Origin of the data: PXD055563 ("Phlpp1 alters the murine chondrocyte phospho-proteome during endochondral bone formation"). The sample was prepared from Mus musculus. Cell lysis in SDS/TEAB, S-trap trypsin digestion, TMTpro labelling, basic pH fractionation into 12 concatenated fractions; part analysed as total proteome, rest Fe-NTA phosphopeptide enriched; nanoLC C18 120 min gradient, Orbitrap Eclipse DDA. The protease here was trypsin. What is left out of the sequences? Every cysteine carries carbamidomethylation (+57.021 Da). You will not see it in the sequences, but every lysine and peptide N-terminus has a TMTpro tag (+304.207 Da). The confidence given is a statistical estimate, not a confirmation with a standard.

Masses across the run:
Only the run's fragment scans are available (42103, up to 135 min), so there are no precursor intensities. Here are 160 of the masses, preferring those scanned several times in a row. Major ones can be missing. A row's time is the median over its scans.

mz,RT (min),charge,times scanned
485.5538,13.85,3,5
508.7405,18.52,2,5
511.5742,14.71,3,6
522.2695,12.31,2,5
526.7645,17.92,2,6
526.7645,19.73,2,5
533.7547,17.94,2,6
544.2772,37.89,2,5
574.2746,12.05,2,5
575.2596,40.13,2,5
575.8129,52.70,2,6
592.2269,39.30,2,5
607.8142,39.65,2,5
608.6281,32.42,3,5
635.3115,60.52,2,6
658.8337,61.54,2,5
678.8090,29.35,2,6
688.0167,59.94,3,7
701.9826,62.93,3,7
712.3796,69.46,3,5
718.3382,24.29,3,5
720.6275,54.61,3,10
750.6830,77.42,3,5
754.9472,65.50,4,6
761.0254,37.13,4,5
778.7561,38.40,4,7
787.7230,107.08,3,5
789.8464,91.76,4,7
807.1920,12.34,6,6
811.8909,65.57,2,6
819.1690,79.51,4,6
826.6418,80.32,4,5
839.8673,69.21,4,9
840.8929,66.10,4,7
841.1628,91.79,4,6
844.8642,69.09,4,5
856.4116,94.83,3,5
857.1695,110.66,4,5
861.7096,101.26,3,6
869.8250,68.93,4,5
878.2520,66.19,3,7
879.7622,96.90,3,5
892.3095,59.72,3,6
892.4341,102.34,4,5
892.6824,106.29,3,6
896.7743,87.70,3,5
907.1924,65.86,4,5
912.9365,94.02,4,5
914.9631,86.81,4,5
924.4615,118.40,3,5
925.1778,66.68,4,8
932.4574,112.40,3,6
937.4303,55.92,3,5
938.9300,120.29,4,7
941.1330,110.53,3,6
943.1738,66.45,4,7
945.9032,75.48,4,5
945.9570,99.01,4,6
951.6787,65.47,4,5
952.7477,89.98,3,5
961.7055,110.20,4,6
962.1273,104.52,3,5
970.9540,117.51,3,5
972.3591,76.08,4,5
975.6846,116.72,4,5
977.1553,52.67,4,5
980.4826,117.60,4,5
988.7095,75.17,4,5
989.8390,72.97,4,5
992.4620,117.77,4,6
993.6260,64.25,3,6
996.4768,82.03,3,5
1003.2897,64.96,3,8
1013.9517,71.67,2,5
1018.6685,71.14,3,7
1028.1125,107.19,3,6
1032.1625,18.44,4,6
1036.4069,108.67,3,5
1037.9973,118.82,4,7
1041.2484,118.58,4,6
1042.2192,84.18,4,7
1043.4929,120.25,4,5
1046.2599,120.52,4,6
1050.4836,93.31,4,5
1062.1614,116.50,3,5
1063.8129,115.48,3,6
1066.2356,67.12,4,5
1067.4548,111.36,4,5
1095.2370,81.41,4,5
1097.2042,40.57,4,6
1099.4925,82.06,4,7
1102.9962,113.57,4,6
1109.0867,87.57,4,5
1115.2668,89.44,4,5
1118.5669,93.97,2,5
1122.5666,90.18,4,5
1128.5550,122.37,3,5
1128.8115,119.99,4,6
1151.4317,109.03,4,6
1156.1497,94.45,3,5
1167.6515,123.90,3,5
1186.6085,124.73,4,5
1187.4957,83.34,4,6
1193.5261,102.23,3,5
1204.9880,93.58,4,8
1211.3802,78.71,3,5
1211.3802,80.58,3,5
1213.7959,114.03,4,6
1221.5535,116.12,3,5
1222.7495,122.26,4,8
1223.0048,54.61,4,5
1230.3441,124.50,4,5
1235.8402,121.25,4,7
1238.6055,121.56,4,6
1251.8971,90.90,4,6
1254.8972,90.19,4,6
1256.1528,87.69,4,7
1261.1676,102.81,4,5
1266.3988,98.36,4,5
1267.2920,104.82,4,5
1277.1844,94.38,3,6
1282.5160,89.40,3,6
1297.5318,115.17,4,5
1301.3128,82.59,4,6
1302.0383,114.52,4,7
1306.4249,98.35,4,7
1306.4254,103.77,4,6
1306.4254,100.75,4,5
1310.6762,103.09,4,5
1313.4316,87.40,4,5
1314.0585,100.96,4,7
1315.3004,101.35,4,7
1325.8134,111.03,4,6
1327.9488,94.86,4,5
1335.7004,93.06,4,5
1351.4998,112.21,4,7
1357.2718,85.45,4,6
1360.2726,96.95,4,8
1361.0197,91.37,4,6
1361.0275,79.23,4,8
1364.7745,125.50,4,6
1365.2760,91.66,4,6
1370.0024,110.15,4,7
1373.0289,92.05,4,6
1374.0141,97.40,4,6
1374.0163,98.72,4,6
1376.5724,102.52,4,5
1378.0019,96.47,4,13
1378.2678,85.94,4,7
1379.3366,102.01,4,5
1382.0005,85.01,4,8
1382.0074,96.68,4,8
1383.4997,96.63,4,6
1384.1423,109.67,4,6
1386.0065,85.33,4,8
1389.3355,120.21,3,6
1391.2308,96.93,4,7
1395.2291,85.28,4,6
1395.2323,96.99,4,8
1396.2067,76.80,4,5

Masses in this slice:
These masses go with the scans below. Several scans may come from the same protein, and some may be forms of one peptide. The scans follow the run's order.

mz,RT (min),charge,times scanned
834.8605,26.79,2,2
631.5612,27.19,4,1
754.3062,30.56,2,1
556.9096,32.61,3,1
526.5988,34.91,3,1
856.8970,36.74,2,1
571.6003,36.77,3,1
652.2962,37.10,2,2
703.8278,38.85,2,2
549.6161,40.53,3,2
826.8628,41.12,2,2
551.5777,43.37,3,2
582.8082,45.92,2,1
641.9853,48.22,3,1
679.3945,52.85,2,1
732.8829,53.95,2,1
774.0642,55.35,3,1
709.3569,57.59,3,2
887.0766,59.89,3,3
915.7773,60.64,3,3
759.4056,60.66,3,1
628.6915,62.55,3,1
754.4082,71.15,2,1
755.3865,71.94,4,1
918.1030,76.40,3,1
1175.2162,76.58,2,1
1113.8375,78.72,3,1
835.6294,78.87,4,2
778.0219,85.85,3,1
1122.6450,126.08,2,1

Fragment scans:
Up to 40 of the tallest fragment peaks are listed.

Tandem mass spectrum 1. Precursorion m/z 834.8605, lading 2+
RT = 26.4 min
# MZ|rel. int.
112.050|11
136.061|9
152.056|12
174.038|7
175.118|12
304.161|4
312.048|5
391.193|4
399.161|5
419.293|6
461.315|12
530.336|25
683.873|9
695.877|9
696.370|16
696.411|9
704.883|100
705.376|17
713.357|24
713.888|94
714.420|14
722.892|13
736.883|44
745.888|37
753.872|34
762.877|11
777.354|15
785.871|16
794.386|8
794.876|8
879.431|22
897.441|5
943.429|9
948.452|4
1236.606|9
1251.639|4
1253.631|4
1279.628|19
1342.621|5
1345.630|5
Peaks accounted for:
530.336: b2-98
713.357: y7-64
785.871: precursor-98^2
777.354: y7
175.118: y1
461.315: b1
943.429: y9-98
794.386: b4-98
391.193: y3
304.161: y2
Peptide candidates: {"RS[+79.9663]PS[+79.9663]PAAM[+15.9949]SER": "95%"}
Source protein: VCP nuclear cofactor family member 1 (Vcf1, A2A6P4)

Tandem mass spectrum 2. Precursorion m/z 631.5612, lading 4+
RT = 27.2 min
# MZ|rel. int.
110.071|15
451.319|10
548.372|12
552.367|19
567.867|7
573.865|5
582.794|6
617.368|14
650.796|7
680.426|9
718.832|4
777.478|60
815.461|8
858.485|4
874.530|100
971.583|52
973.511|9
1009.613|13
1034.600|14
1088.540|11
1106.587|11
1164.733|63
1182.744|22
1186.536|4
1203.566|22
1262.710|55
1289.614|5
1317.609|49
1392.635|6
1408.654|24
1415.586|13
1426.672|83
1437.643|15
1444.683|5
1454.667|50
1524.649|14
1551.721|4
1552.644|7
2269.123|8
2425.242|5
Peaks accounted for:
874.530: y5
777.478: y4
971.583: y6
1454.667: b10-98
1317.609: b9-98
1203.566: b8-98
552.367: y2
110.071: imm. H
1524.649: a10
1415.586: b9
1088.540: b7-98
451.319: y1
680.426: y3
973.511: b6-98
1552.644: b10
858.485: b5-98
1551.721: b11-98
Peptide candidates: {"RRN[+0.9840]GS[+79.9663]DDDNHPPPQTK": "90%"}
Source protein: VCP nuclear cofactor family member 1 (Vcf1, A2A6P4)

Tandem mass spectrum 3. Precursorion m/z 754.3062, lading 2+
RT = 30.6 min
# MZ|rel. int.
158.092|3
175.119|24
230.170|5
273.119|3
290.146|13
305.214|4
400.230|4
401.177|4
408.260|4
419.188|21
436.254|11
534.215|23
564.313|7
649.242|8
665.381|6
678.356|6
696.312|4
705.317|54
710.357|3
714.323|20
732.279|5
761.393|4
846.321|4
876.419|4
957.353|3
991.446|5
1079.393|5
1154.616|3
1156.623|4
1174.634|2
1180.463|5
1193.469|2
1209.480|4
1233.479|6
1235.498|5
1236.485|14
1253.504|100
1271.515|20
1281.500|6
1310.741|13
Peaks accounted for:
705.317: precursor-98^2
175.119: y1
534.215: y4
419.188: y3
290.146: y2
436.254: b1
649.242: y5
564.313: b2
678.356: b3
991.446: b6-98
732.279: y6-98
401.177: y3-18
876.419: b5-98
761.393: b4-98
305.214: cleaved tag
408.260: a1
846.321: y7-98
273.119: y2-17
158.092: y1-17
Peptide candidates: {"MQNT[+79.9663]DDEDR": "99%"}
Source protein: RNA polymerase-associated protein LEO1 (Leo1, Q5XJE5)

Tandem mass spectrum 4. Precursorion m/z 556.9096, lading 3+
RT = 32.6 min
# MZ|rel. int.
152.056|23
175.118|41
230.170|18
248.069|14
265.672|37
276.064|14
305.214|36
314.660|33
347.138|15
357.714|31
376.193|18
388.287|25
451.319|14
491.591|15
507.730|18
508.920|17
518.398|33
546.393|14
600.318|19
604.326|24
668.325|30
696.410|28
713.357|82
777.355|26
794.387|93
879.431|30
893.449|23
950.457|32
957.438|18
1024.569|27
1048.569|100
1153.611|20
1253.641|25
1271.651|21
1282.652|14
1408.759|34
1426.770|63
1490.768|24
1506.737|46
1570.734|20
Peaks accounted for:
794.387: b4-98
713.357: y7-64
175.118: y1
265.672: b2-98^2
305.214: cleaved tag
314.660: b2^2
777.355: y7
600.318: a2
Peptide candidates: {"RS[+79.9663]PS[+79.9663]PAAM[+15.9949]SER": "85%", "RS[+79.9663]PSPAAM[+15.9949]S[+79.9663]ER": "5%"}
Source protein: VCP nuclear cofactor family member 1 (Vcf1, A2A6P4)

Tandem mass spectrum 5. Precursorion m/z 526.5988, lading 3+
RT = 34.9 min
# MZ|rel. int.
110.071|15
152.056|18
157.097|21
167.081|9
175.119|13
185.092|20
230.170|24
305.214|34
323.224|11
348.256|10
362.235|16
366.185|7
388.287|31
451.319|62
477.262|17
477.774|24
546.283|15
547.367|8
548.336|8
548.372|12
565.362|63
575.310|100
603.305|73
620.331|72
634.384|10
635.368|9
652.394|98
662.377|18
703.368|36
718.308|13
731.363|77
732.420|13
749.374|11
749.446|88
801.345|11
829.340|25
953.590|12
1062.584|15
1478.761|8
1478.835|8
Peaks accounted for:
652.394: y3
749.446: y4
731.363: b5-98
603.305: b4-98
565.362: y2
451.319: y1
305.214: cleaved tag
829.340: b5
157.097: int PS-28
185.092: int PS
477.262: b2
362.235: b1
546.283: b3-98
732.420: y4-17
801.345: a5
634.384: y3-18
635.368: y3-17
167.081: int PS-18
548.336: y2-17
Peptide candidates: {"GDS[+79.9663]GQPSNK": "99%"}
Source protein: RNA polymerase-associated protein LEO1 (Leo1, Q5XJE5)

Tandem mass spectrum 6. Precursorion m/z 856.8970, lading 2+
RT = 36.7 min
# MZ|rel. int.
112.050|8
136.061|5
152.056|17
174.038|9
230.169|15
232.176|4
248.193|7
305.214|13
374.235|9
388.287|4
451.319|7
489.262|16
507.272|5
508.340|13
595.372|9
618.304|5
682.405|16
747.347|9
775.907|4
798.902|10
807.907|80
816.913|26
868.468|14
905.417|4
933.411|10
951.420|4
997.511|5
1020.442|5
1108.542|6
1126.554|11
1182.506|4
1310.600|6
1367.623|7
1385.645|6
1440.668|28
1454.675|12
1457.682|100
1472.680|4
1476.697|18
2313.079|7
Peaks accounted for:
807.907: precursor-98^2
682.405: y4
489.262: b2-98
868.468: y6
305.214: cleaved tag
508.340: y2
1126.554: y8
933.411: b6-98
747.347: b4-98
595.372: y3
451.319: y1
1108.542: y8-18
1020.442: b7-98
997.511: y7
618.304: b3-98
Peptide candidates: {"S[+79.9663]DEEGESSGK": "99%"}
Source protein: RNA polymerase-associated protein LEO1 (Leo1, Q5XJE5)

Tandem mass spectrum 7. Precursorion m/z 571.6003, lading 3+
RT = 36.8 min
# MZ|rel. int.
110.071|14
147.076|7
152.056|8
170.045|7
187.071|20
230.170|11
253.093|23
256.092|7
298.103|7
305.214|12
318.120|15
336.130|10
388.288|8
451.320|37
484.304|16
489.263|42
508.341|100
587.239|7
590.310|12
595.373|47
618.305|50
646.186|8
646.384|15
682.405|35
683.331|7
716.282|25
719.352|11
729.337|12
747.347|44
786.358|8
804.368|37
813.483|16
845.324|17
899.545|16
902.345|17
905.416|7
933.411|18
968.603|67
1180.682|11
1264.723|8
The same neutral mass as scan 6, in a different charge state and at about the same time. The peaks in common include scan 6's y1, y2, y3 and y4.
Peaks accounted for:
508.341: y2
618.305: b3-98
595.373: y3
747.347: b4-98
489.263: b2-98
804.368: b5-98
451.320: y1
682.405: y4
716.282: b3
187.071: int EG
933.411: b6-98
845.324: b4
902.345: b5
305.214: cleaved tag
587.239: b2
Peptide candidates: {"S[+79.9663]DEEGESSGK": "99%"}
Source protein: RNA polymerase-associated protein LEO1 (Leo1, Q5XJE5)

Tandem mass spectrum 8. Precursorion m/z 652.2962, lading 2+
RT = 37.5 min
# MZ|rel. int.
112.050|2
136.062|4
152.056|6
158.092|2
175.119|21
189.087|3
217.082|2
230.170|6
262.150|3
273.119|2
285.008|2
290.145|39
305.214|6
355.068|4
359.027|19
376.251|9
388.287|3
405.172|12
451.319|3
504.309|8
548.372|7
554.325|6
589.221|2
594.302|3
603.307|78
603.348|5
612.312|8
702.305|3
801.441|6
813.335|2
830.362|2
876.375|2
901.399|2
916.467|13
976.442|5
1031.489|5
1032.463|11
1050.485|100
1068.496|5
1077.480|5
Peaks accounted for:
603.307: precursor-98^2
290.145: y2
175.119: y1
916.467: b6-98
405.172: y3
376.251: b1
504.309: b2
305.214: cleaved tag
801.441: b5-98
1031.489: b7-98
702.305: y6-98
273.119: y2-17
158.092: y1-17
589.221: y5-98
830.362: y7-98
Peptide candidates: {"AQIS[+79.9663]DDDR": "99%"}
Source protein: RNA polymerase-associated protein LEO1 (Leo1, Q5XJE5)

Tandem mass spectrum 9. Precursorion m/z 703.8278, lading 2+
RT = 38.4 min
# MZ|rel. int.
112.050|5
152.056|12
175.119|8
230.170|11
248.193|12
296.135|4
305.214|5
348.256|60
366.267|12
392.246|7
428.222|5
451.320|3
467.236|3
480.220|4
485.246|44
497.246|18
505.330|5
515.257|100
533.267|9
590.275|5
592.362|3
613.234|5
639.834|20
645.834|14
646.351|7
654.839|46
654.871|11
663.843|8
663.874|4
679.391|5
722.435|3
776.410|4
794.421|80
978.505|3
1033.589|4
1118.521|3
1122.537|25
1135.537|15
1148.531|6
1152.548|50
Peaks accounted for:
515.257: y5-98
794.421: b5
654.839: precursor-98^2
175.119: y1
392.246: b1
305.214: cleaved tag
679.391: b4
505.330: b2
613.234: y5
776.410: b5-18
978.505: b7
592.362: b3
Peptide candidates: {"SLSSDPSSS[+79.9663]R": "50%", "SLSSDPSS[+79.9663]SR": "40%", "SLSSDPS[+79.9663]SSR": "5%"}
Source protein: Microtubule-associated serine/threonine-protein kinase 4 (Mast4, Q811L6)

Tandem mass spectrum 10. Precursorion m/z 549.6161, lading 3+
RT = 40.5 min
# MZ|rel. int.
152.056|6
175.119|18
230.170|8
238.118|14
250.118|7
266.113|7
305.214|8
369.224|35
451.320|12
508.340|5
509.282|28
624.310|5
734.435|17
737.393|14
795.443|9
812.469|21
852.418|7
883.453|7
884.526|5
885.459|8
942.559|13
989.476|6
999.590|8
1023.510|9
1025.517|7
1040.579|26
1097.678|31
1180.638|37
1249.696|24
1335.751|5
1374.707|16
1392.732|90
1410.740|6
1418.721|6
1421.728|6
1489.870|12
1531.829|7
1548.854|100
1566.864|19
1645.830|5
Peaks accounted for:
1180.638: b8-98
369.224: y3
509.282: y5-98
1040.579: b6
812.469: b4
175.119: y1
737.393: y7-98
795.443: b4-17
305.214: cleaved tag
852.418: y8-98
989.476: y9-98
624.310: y6-98
Peptide candidates: {"VRHDLDAS[+79.9663]PPR": "99%"}
Source protein: BUD13 homolog (Bud13, Q8R149)

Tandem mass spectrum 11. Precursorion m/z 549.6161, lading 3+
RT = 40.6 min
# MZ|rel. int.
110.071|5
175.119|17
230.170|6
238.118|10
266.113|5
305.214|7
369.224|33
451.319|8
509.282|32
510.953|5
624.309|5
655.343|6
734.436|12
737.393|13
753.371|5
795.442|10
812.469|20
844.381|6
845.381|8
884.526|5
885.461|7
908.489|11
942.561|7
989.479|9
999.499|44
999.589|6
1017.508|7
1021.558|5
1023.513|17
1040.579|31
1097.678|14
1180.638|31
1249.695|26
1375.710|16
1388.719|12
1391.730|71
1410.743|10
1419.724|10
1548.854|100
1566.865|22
The same precursor as scan 10 and at about the same time. Shared peaks include scan 10's b4, b6, y1 and y3.
Peaks accounted for:
369.224: y3
509.282: y5-98
1180.638: b8-98
1040.579: b6
812.469: b4
175.119: y1
737.393: y7-98
795.442: b4-17
989.479: y9-98
305.214: cleaved tag
110.071: imm. H
624.309: y6-98
Peptide candidates: {"VRHDLDAS[+79.9663]PPR": "99%"}
Source protein: BUD13 homolog (Bud13, Q8R149)

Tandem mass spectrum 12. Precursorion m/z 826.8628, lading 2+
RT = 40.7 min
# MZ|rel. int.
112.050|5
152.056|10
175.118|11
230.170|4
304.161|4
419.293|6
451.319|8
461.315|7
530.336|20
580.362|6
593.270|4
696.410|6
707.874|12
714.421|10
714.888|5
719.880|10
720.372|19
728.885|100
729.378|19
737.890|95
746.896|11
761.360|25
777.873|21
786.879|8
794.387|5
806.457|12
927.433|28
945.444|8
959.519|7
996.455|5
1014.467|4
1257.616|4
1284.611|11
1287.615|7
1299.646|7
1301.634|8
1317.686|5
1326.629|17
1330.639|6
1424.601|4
Compared with scan 1, this peptide measures about 16.00 Da lighter. Recurring here: scan 1's b1, y1 and y2. Moved by the same mass: that scan's y7 to 761.360.
Peaks accounted for:
927.433: y9-98
761.360: y7
777.873: precursor-98^2
530.336: b2-98
175.118: y1
461.315: b1
794.387: b4-98
593.270: y5
304.161: y2
Peptide candidates: {"RS[+79.9663]PS[+79.9663]PAAMSER": "98%"}
Source protein: VCP nuclear cofactor family member 1 (Vcf1, A2A6P4)

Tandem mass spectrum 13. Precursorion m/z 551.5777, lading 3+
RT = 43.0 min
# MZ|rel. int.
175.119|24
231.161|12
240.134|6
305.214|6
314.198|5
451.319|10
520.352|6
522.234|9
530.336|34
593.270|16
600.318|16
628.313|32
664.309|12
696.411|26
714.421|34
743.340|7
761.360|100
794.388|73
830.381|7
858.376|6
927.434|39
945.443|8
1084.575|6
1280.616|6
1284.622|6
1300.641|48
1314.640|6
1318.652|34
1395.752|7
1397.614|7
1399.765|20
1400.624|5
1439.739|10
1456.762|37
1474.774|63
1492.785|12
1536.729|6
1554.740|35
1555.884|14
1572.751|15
Same neutral mass as scan 12, at another charge, but 2 min later. Recurring here: that scan's y1, y5 and y7.
Peaks accounted for:
761.360: y7
794.388: b4-98
927.434: y9-98
530.336: b2-98
628.313: b2
175.119: y1
600.318: a2
593.270: y5
231.161: b1^2
664.309: y6
522.234: y4
830.381: y8-98
305.214: cleaved tag
240.134: int PAA
314.198: b3-98^2
Peptide candidates: {"RS[+79.9663]PS[+79.9663]PAAMSER": "99%"}
Source protein: VCP nuclear cofactor family member 1 (Vcf1, A2A6P4)

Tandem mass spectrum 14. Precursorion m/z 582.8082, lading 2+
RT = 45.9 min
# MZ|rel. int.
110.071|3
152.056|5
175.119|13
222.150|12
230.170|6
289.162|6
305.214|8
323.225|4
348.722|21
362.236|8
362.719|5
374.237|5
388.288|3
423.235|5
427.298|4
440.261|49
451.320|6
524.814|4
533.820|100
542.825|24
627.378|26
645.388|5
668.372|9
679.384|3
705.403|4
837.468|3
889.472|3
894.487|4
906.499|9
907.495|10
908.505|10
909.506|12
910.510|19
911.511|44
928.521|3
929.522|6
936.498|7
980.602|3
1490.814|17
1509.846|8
Peaks accounted for:
533.820: precursor-98^2
440.261: y4
627.378: b4-98
175.119: y1
305.214: cleaved tag
362.236: b1
423.235: y4-17
705.403: y7-98
Peptide candidates: {"GPVS[+79.9663]PPAR": "90%"}
Source protein: Nascent polypeptide-associated complex subunit alpha, muscle-specific form (Naca, P70670)

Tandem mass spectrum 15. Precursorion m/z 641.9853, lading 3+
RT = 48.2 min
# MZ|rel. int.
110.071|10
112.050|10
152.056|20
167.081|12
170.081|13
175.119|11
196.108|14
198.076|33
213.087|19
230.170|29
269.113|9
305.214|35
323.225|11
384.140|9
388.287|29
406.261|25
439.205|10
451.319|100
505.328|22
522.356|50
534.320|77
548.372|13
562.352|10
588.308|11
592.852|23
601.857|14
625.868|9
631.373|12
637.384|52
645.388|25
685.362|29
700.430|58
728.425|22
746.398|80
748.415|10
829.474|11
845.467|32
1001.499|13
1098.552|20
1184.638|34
Peaks accounted for:
305.214: cleaved tag
685.362: y6
406.261: b1
505.328: b2
728.425: b5-98
1098.552: y11
1001.499: y10
631.373: b4-98
175.119: y1
588.308: y5
562.352: b3
Peptide candidates: {"TVGS[+79.9663]PPSGATPPQSTR": "99%"}
Source protein: Serine/threonine-protein kinase ULK1 (Ulk1, O70405)

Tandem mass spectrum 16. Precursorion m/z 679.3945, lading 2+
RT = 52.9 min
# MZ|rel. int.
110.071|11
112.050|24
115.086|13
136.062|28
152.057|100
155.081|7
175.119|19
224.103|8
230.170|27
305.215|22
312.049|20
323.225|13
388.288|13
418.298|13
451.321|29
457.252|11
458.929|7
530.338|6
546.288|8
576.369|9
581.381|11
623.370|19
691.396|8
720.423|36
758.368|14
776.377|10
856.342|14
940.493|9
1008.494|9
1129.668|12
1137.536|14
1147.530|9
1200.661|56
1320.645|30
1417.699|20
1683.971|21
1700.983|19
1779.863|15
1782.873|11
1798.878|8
Peaks accounted for:
451.321: y1
305.215: cleaved tag
418.298: b1
576.369: b3
940.493: y6
691.396: b4
Peptide candidates: {"LGTDESK": "90%"}
Source protein: Annexin A11 (Anxa11, P97384)

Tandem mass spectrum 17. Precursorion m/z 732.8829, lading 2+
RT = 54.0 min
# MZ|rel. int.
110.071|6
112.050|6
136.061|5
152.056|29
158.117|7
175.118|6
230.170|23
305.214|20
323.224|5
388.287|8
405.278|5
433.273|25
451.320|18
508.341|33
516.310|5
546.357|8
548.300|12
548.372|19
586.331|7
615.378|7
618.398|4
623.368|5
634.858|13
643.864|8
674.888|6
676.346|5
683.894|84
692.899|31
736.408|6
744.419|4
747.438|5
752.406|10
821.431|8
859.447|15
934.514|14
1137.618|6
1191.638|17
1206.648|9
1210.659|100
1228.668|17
Peaks accounted for:
683.894: precursor-98^2
508.341: y2
433.273: b1
305.214: cleaved tag
451.320: y1
859.447: b5-98
934.514: y6-98
752.406: y4
821.431: y5-98
546.357: b2
615.378: b3-98
405.278: a1
623.368: y3
744.419: b4-98
Peptide candidates: {"QLS[+79.9663]EDGK": "99%"}
Source protein: Microtubule-associated serine/threonine-protein kinase 4 (Mast4, Q811L6)

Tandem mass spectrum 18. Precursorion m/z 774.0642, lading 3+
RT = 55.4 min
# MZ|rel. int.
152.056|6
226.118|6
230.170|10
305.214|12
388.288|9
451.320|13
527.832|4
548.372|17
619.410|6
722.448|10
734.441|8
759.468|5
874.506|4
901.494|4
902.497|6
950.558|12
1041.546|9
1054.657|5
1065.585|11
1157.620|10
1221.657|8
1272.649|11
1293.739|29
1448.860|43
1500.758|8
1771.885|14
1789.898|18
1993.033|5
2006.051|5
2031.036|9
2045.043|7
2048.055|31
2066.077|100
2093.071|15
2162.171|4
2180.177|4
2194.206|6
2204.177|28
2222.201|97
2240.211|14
Peaks accounted for:
1771.885: b13-98
451.320: y1
950.558: y5
305.214: cleaved tag
1065.585: y6
1272.649: b9-98
1157.620: b8-98
722.448: y3
1500.758: b11-98
874.506: b5
Peptide candidates: {"VGRQES[+79.9663]VDDLDRDK": "90%"}
Source protein: Microtubule-associated serine/threonine-protein kinase 4 (Mast4, Q811L6)

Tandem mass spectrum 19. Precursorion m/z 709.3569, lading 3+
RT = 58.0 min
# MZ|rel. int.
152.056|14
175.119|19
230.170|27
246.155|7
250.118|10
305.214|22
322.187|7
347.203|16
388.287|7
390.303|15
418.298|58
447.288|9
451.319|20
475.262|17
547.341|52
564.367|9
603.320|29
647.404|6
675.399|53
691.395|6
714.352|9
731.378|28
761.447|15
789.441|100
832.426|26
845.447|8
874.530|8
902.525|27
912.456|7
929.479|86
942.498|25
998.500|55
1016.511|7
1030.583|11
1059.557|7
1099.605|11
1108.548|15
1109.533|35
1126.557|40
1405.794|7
Peaks accounted for:
789.441: b4
929.479: y8
418.298: b1
998.500: y9-98
675.399: b3
547.341: b2
1126.557: y10-98
603.320: y5
731.378: y6
902.525: b5
832.426: y7
305.214: cleaved tag
175.119: y1
475.262: y4
347.203: y3
390.303: a1
761.447: a4
1099.605: b7-98
1030.583: b6
714.352: y6-17
874.530: a5
246.155: y2
912.456: y8-17
647.404: a3
Peptide candidates: {"IEQNLQS[+79.9663]PTQQQTAR": "99%"}
Source protein: Serine/threonine-protein kinase ULK1 (Ulk1, O70405)

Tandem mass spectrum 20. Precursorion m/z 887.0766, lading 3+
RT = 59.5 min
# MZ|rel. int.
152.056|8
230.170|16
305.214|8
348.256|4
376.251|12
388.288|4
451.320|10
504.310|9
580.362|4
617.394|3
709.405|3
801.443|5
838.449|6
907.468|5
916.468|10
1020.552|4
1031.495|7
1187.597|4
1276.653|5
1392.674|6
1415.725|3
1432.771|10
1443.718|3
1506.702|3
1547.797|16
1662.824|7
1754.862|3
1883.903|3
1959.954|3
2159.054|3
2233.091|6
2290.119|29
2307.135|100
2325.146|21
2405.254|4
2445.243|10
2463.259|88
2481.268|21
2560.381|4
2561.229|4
Peaks accounted for:
1547.797: y10-98
376.251: b1
451.320: y1
1432.771: y9-98
916.468: b6-98
504.310: b2
305.214: cleaved tag
1662.824: y11-98
1031.495: b7-98
838.449: y4
801.443: b5-98
907.468: y5-98
1020.552: y6-98
1187.597: b8-98
580.362: y2
348.256: a1
1443.718: b10-98
617.394: b3
709.405: y3
Peptide candidates: {"AQIS[+79.9663]DDDRQQLS[+79.9663]EEEK": "99%"}
Source protein: RNA polymerase-associated protein LEO1 (Leo1, Q5XJE5)

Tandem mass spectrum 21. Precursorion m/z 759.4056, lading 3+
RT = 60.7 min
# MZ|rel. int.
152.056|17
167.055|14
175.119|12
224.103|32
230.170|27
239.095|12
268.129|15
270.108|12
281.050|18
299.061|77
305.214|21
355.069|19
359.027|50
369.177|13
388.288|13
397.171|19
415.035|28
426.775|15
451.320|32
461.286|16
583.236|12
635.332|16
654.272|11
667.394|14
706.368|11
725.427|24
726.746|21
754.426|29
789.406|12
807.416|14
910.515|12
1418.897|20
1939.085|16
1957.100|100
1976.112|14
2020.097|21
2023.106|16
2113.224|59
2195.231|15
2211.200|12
Peaks accounted for:
451.320: y1
754.426: y4
305.214: cleaved tag
726.746: precursor-98^3
461.286: b3-98^2
426.775: b2^2
667.394: y3
910.515: y6
Peptide candidates: {"KDS[+79.9663]LSM[+15.9949]GVSSEK": "95%", "KDSLS[+79.9663]M[+15.9949]GVSSEK": "5%"}
Source protein: Autophagy-related protein 2 homolog B (Atg2b, Q80XK6)

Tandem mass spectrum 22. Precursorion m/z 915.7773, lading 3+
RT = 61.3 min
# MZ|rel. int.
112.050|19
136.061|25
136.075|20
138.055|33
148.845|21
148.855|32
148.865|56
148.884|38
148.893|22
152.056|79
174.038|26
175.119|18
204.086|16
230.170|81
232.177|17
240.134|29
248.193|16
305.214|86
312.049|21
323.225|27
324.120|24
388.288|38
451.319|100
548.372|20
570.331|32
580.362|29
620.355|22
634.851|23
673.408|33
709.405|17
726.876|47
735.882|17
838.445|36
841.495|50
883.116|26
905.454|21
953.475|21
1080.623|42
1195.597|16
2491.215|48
Peaks accounted for:
451.319: y1
305.214: cleaved tag
726.876: b8-98^2
838.445: y4
570.331: b5^2
580.362: y2
883.116: precursor-98^3
634.851: b6^2
953.475: y5
905.454: b11-98^2
709.405: y3
1195.597: y7
Peptide candidates: {"KASEDES[+79.9663]DLEDEEEK": "99%"}
Source protein: DNA replication licensing factor MCM3 (Mcm3, P25206)

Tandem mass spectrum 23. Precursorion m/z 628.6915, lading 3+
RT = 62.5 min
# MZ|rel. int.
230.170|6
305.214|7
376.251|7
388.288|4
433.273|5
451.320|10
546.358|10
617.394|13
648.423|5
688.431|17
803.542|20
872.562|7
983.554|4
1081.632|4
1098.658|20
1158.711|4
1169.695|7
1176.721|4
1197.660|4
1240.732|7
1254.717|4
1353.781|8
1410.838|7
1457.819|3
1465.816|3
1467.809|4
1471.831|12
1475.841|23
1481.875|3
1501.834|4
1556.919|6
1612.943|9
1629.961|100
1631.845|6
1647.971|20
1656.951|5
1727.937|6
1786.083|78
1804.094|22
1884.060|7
Peaks accounted for:
803.542: y4
1098.658: y7-98
688.431: b5
617.394: b4
451.320: y1
546.358: b3
1884.060: precursor
305.214: cleaved tag
376.251: b1
1240.732: y9-98
1169.695: y8-98
872.562: y5-98
1410.838: y11-98
433.273: b2
983.554: b8-98
Peptide candidates: {"AGLAAPES[+79.9663]PVRK": "99%"}
Source protein: Microtubule-associated serine/threonine-protein kinase 4 (Mast4, Q811L6)

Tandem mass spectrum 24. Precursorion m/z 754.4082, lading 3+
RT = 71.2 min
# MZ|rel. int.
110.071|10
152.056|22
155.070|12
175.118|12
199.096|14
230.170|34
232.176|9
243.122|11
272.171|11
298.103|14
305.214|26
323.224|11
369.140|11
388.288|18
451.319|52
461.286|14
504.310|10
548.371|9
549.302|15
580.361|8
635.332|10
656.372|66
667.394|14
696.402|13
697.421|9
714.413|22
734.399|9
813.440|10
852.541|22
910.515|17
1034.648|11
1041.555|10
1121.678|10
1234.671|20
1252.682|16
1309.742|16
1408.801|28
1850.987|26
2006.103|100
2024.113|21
Peaks accounted for:
451.319: y1
1408.801: b8-98
305.214: cleaved tag
852.541: b2
910.515: y6
1309.742: b7-98
461.286: b3-98^2
667.394: y3
1034.648: b4-98
1041.555: y7
1121.678: b5-98
580.361: y2
Peptide candidates: {"KDS[+79.9663]LSMGVSSEK via the M+1 peak": "95%"}
Source protein: Autophagy-related protein 2 homolog B (Atg2b, Q80XK6)

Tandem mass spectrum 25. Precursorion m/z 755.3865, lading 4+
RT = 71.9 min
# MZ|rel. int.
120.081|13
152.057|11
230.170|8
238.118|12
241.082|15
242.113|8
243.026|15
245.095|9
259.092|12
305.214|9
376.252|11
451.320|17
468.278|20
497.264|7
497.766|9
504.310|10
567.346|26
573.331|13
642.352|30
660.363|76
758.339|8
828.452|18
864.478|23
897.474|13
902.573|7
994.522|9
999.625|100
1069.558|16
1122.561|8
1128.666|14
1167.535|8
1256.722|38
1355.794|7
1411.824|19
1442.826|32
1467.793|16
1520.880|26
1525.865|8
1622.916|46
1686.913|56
Peaks accounted for:
999.625: y6
660.363: b4-98
1686.913: y12
1622.916: y12-64
1256.722: y8
1442.826: y10
828.452: b6-98
1128.666: y7
120.081: imm. F
573.331: b3-98
376.252: b1
504.310: b2
305.214: cleaved tag
245.095: int PM[+15.9949]
758.339: b4
1525.865: y11-64
1167.535: b9-18
902.573: y5
1355.794: y9
Peptide candidates: {"AQS[+79.9663]SPASATFPM[+15.9949]SVQEPPTKPR": "70%", "AQSS[+79.9663]PASATFPM[+15.9949]SVQEPPTKPR": "30%"}
Source protein: Histone deacetylase 4 (Hdac4, Q6NZM9)

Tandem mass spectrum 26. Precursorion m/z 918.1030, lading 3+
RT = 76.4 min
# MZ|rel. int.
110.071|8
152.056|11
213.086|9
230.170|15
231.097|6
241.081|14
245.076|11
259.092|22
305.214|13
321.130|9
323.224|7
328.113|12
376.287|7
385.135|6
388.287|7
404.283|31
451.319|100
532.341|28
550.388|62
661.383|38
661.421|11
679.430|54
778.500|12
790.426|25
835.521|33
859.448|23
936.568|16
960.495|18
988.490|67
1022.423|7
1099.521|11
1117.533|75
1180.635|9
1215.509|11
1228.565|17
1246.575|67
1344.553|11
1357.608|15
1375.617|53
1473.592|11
Peaks accounted for:
451.319: y1
1117.533: b7-98
988.490: b6-98
1246.575: b8-98
550.388: y2
679.430: y3
1375.617: b9-98
661.383: b3
835.521: y5
404.283: b1
532.341: b2
790.426: b4
859.448: b5-98
259.092: int EE
936.568: y6
241.081: int EE-18
305.214: cleaved tag
778.500: y4
1215.509: b7
1473.592: b9
245.076: int DE
1344.553: b8
661.421: y3-18
1180.635: y8
213.086: int ET-18
376.287: a1
231.097: int ET
Peptide candidates: {"VQEES[+79.9663]EEEEVDETGVEVK": "99%"}
Source protein: Nascent polypeptide-associated complex subunit alpha, muscle-specific form (Naca, P70670)

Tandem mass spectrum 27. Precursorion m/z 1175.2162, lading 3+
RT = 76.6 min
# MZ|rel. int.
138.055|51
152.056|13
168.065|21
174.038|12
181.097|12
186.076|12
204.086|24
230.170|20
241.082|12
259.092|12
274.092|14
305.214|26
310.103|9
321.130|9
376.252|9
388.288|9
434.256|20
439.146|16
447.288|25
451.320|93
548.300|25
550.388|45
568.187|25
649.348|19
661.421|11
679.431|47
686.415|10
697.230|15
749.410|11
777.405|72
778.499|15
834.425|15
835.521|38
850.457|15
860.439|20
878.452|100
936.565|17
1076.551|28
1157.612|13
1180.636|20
Compared with scan 26, this peptide measures about 771.34 Da heavier. Shared peaks include that scan's y1, y2, y3, y4, y5, y6 and y8.
Peaks accounted for:
878.452: b5
451.320: y1
777.405: b4
679.431: y3
550.388: y2
835.521: y5
1076.551: b7
305.214: cleaved tag
548.300: b2
434.256: b1
860.439: b5-18
1180.636: y8
649.348: b3
936.565: y6
778.499: y4
850.457: a5
1157.612: b8-18
241.082: int EE-18
259.092: int EE
661.421: y3-18
749.410: a4
Peptide candidates: {"ENTQTPTVQEES[+79.9663]EEEEVDETGVEVK": "90%", "ENTQTPT[+79.9663]VQEESEEEEVDETGVEVK": "5%"}
Source protein: Nascent polypeptide-associated complex subunit alpha, muscle-specific form (Naca, P70670)

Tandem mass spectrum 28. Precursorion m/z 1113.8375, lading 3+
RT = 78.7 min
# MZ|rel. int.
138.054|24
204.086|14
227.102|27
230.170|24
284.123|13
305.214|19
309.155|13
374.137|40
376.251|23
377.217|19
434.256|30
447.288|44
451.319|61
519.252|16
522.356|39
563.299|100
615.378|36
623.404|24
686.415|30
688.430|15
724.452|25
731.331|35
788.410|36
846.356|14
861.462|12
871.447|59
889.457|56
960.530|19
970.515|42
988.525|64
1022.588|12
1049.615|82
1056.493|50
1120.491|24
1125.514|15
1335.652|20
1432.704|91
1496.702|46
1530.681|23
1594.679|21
Peaks accounted for:
563.299: b2
988.525: b6
871.447: b5-18
889.457: b5
1056.493: y9-64
1496.702: y13-98
970.515: b6-18
374.137: int PEM[+15.9949]
788.410: b4
731.331: y6-64
434.256: b1
1120.491: y9
1530.681: y13-64
1594.679: y13
305.214: cleaved tag
960.530: a6
519.252: y4
846.356: y7-64
284.123: int PGE
861.462: a5
Peptide candidates: {"EEPQTVPEM[+15.9949]PGETPPLS[+79.9663]PIDM[+15.9949]ESQER": "90%"}
Source protein: Transcription factor Jun (Jun, P05627)

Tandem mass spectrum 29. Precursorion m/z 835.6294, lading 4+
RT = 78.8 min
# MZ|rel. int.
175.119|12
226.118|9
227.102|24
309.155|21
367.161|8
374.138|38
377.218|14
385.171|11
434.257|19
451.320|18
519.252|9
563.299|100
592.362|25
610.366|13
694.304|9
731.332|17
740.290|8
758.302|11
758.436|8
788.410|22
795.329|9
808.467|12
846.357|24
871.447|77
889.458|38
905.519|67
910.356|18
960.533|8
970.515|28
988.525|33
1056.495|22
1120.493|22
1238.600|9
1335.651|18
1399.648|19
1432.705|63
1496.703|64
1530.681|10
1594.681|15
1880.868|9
Same neutral mass as scan 28, at another charge and at about the same time. Shared peaks include that scan's b1, b2, b4, b5, b6, y4, y9 and y13.
Peaks accounted for:
563.299: b2
871.447: b5-18
1496.703: y13-98
374.138: int PEM[+15.9949]
889.458: b5
988.525: b6
970.515: b6-18
846.357: y7-64
227.102: int EP
1120.493: y9
788.410: b4
1056.495: y9-64
434.257: b1
1399.648: y12-98
910.356: y7
731.332: y6-64
1594.681: y13
175.119: y1
385.171: int PGET
1530.681: y13-64
795.329: y6
226.118: int PQ
519.252: y4
1880.868: y17-98
960.533: a6
Peptide candidates: {"EEPQTVPEM[+15.9949]PGETPPLS[+79.9663]PIDM[+15.9949]ESQER": "99%"}
Source protein: Transcription factor Jun (Jun, P05627)

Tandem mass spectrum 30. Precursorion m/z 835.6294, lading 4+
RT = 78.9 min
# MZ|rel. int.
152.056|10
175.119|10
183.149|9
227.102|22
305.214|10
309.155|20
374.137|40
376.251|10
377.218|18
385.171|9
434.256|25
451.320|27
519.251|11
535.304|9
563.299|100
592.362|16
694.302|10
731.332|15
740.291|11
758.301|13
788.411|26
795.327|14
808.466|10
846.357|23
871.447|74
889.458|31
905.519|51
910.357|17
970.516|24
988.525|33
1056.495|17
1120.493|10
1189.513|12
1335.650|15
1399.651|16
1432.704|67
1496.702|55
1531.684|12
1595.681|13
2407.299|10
The same precursor as scan 29 and at about the same time. The peaks in common include that scan's b4, b5, b6, y1, y4, y6, y7 and y9.
Peaks accounted for:
563.299: b2
871.447: b5-18
1496.702: y13-98
374.137: int PEM[+15.9949]
988.525: b6
889.458: b5
788.411: b4
434.256: b1
970.516: b6-18
846.357: y7-64
227.102: int EP
910.357: y7
1056.495: y9-64
1399.651: y12-98
731.332: y6-64
795.327: y6
1189.513: y10-98
519.251: y4
305.214: cleaved tag
1120.493: y9
175.119: y1
535.304: a2
385.171: int PGET
Peptide candidates: {"EEPQTVPEM[+15.9949]PGETPPLS[+79.9663]PIDM[+15.9949]ESQER": "99%"}
Source protein: Transcription factor Jun (Jun, P05627)

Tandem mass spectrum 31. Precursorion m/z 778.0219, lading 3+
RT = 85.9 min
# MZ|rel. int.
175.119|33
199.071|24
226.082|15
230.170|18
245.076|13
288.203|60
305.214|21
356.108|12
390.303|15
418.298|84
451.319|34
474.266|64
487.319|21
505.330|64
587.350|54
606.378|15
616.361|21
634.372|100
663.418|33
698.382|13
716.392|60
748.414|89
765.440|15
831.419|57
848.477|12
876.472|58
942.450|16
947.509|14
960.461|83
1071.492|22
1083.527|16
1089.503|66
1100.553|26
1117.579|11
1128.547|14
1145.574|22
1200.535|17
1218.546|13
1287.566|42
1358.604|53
Peaks accounted for:
634.372: b3
748.414: b4
418.298: b1
960.461: y8
1089.503: y9
474.266: y4
505.330: b2
716.392: y6
288.203: y2
876.472: b5
831.419: y7
587.350: y5
1358.604: y12-98
1287.566: y11-98
175.119: y1
1145.574: b8-98
1071.492: y9-18
487.319: b2-18
305.214: cleaved tag
616.361: b3-18
1200.535: y10-18
942.450: y8-18
390.303: a1
606.378: a3
947.509: b6
1218.546: y10
698.382: y6-18
245.076: int ED
848.477: a5
Peptide candidates: {"LSENQAS[+79.9663]EEEDELGELR": "99%"}
Source protein: Protein phosphatase 1 regulatory subunit 1B (Ppp1r1b, Q60829)

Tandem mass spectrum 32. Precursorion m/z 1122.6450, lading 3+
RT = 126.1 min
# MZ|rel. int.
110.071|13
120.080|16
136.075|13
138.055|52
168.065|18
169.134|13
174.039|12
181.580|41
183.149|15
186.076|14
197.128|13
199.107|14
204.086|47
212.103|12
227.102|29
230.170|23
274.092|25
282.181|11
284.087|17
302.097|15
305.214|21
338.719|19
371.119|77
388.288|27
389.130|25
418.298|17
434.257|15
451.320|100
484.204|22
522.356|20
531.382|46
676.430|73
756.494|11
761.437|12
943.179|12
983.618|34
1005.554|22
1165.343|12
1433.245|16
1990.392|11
Peaks accounted for:
451.320: y1
676.430: y4
531.382: b2
305.214: cleaved tag
522.356: y2
338.719: y4^2
418.298: b1
Peptide candidates: {"LLGRLELS[+79.9663]LT[+79.9663]LKQNEVLPGAK via the M+1 peak": "85%"}
Source protein: Autophagy-related protein 2 homolog B (Atg2b, Q80XK6)

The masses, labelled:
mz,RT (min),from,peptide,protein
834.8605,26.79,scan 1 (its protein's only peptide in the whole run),RS[+79.9663]PS[+79.9663]PAAM[+15.9949]SER,Vcf1 (rests on one peptide)
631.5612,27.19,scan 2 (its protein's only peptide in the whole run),RRN[+0.9840]GS[+79.9663]DDDNHPPPQTK,Vcf1 (rests on one peptide)
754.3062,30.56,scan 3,MQNT[+79.9663]DDEDR,Leo1
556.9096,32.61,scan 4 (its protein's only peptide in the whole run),RS[+79.9663]PS[+79.9663]PAAM[+15.9949]SER (site uncertain),Vcf1 (rests on one peptide)
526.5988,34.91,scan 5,GDS[+79.9663]GQPSNK,Leo1
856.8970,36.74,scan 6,S[+79.9663]DEEGESSGK,Leo1
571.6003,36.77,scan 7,S[+79.9663]DEEGESSGK,Leo1
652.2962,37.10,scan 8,AQIS[+79.9663]DDDR,Leo1
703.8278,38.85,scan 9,SLSSDPSSS[+79.9663]R (site uncertain),Mast4
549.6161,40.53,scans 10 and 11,VRHDLDAS[+79.9663]PPR,Bud13
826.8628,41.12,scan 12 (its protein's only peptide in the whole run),RS[+79.9663]PS[+79.9663]PAAMSER,Vcf1 (rests on one peptide)
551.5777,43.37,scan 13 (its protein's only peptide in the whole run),RS[+79.9663]PS[+79.9663]PAAMSER,Vcf1 (rests on one peptide)
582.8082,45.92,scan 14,GPVS[+79.9663]PPAR,Naca
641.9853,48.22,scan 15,TVGS[+79.9663]PPSGATPPQSTR,Ulk1
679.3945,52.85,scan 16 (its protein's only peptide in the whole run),LGTDESK,Anxa11 (rests on one peptide)
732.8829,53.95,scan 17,QLS[+79.9663]EDGK,Mast4
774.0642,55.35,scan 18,VGRQES[+79.9663]VDDLDRDK,Mast4
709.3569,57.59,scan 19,IEQNLQS[+79.9663]PTQQQTAR,Ulk1
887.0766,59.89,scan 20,AQIS[+79.9663]DDDRQQLS[+79.9663]EEEK,Leo1
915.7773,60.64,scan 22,KASEDES[+79.9663]DLEDEEEK,Mcm3
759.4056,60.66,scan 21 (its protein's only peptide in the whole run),KDS[+79.9663]LSM[+15.9949]GVSSEK (site uncertain),Atg2b (rests on one peptide)
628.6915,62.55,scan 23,AGLAAPES[+79.9663]PVRK,Mast4
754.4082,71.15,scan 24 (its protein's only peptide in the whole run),KDS[+79.9663]LSMGVSSEK via the M+1 peak,Atg2b (rests on one peptide)
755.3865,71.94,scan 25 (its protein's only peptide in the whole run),AQS[+79.9663]SPASATFPM[+15.9949]SVQEPPTKPR (site uncertain),Hdac4 (rests on one peptide)
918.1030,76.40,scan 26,VQEES[+79.9663]EEEEVDETGVEVK,Naca
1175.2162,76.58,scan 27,ENTQTPTVQEES[+79.9663]EEEEVDETGVEVK (site uncertain),Naca
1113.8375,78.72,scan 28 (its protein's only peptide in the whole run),EEPQTVPEM[+15.9949]PGETPPLS[+79.9663]PIDM[+15.9949]ESQER,Jun (rests on one peptide)
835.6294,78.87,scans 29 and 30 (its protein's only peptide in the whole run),EEPQTVPEM[+15.9949]PGETPPLS[+79.9663]PIDM[+15.9949]ESQER,Jun (rests on one peptide)
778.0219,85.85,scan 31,LSENQAS[+79.9663]EEEDELGELR,Ppp1r1b
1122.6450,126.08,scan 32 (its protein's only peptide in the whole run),LLGRLELS[+79.9663]LT[+79.9663]LKQNEVLPGAK via the M+1 peak,Atg2b (rests on one peptide)

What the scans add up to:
- Scans 1, 2, 4, 12 and 13: 2 peptides of VCP nuclear cofactor family member 1 (Vcf1, A2A6P4). These scans cover residues 61-71 and 78-93 of its 185 residues.
- Scans 3, 5, 6, 7, 8 and 20: 5 peptides of RNA polymerase-associated protein LEO1 (Leo1, Q5XJE5). These scans cover residues 51-59, 186-210 and 631-640 of its 667 residues.
- Scans 9, 17, 18 and 23: 4 peptides of Microtubule-associated serine/threonine-protein kinase 4 (Mast4, Q811L6). These scans cover residues 152-158, 1112-1121, 1516-1529 and 1769-1780 of its 2618 residues.
- Scans 14, 26 and 27: 3 peptides of Nascent polypeptide-associated complex subunit alpha, muscle-specific form (Naca, P70670). These scans cover residues 254-261 and 2127-2151 of its 2187 residues.
- Scans 15 and 19: 2 peptides of Serine/threonine-protein kinase ULK1 (Ulk1, O70405). These scans cover residues 444-458 and 754-769 of its 1051 residues.
- Scans 21, 24 and 32: 2 peptides of Autophagy-related protein 2 homolog B (Atg2b, Q80XK6). These scans cover residues 288-308 and 377-388 of its 2075 residues.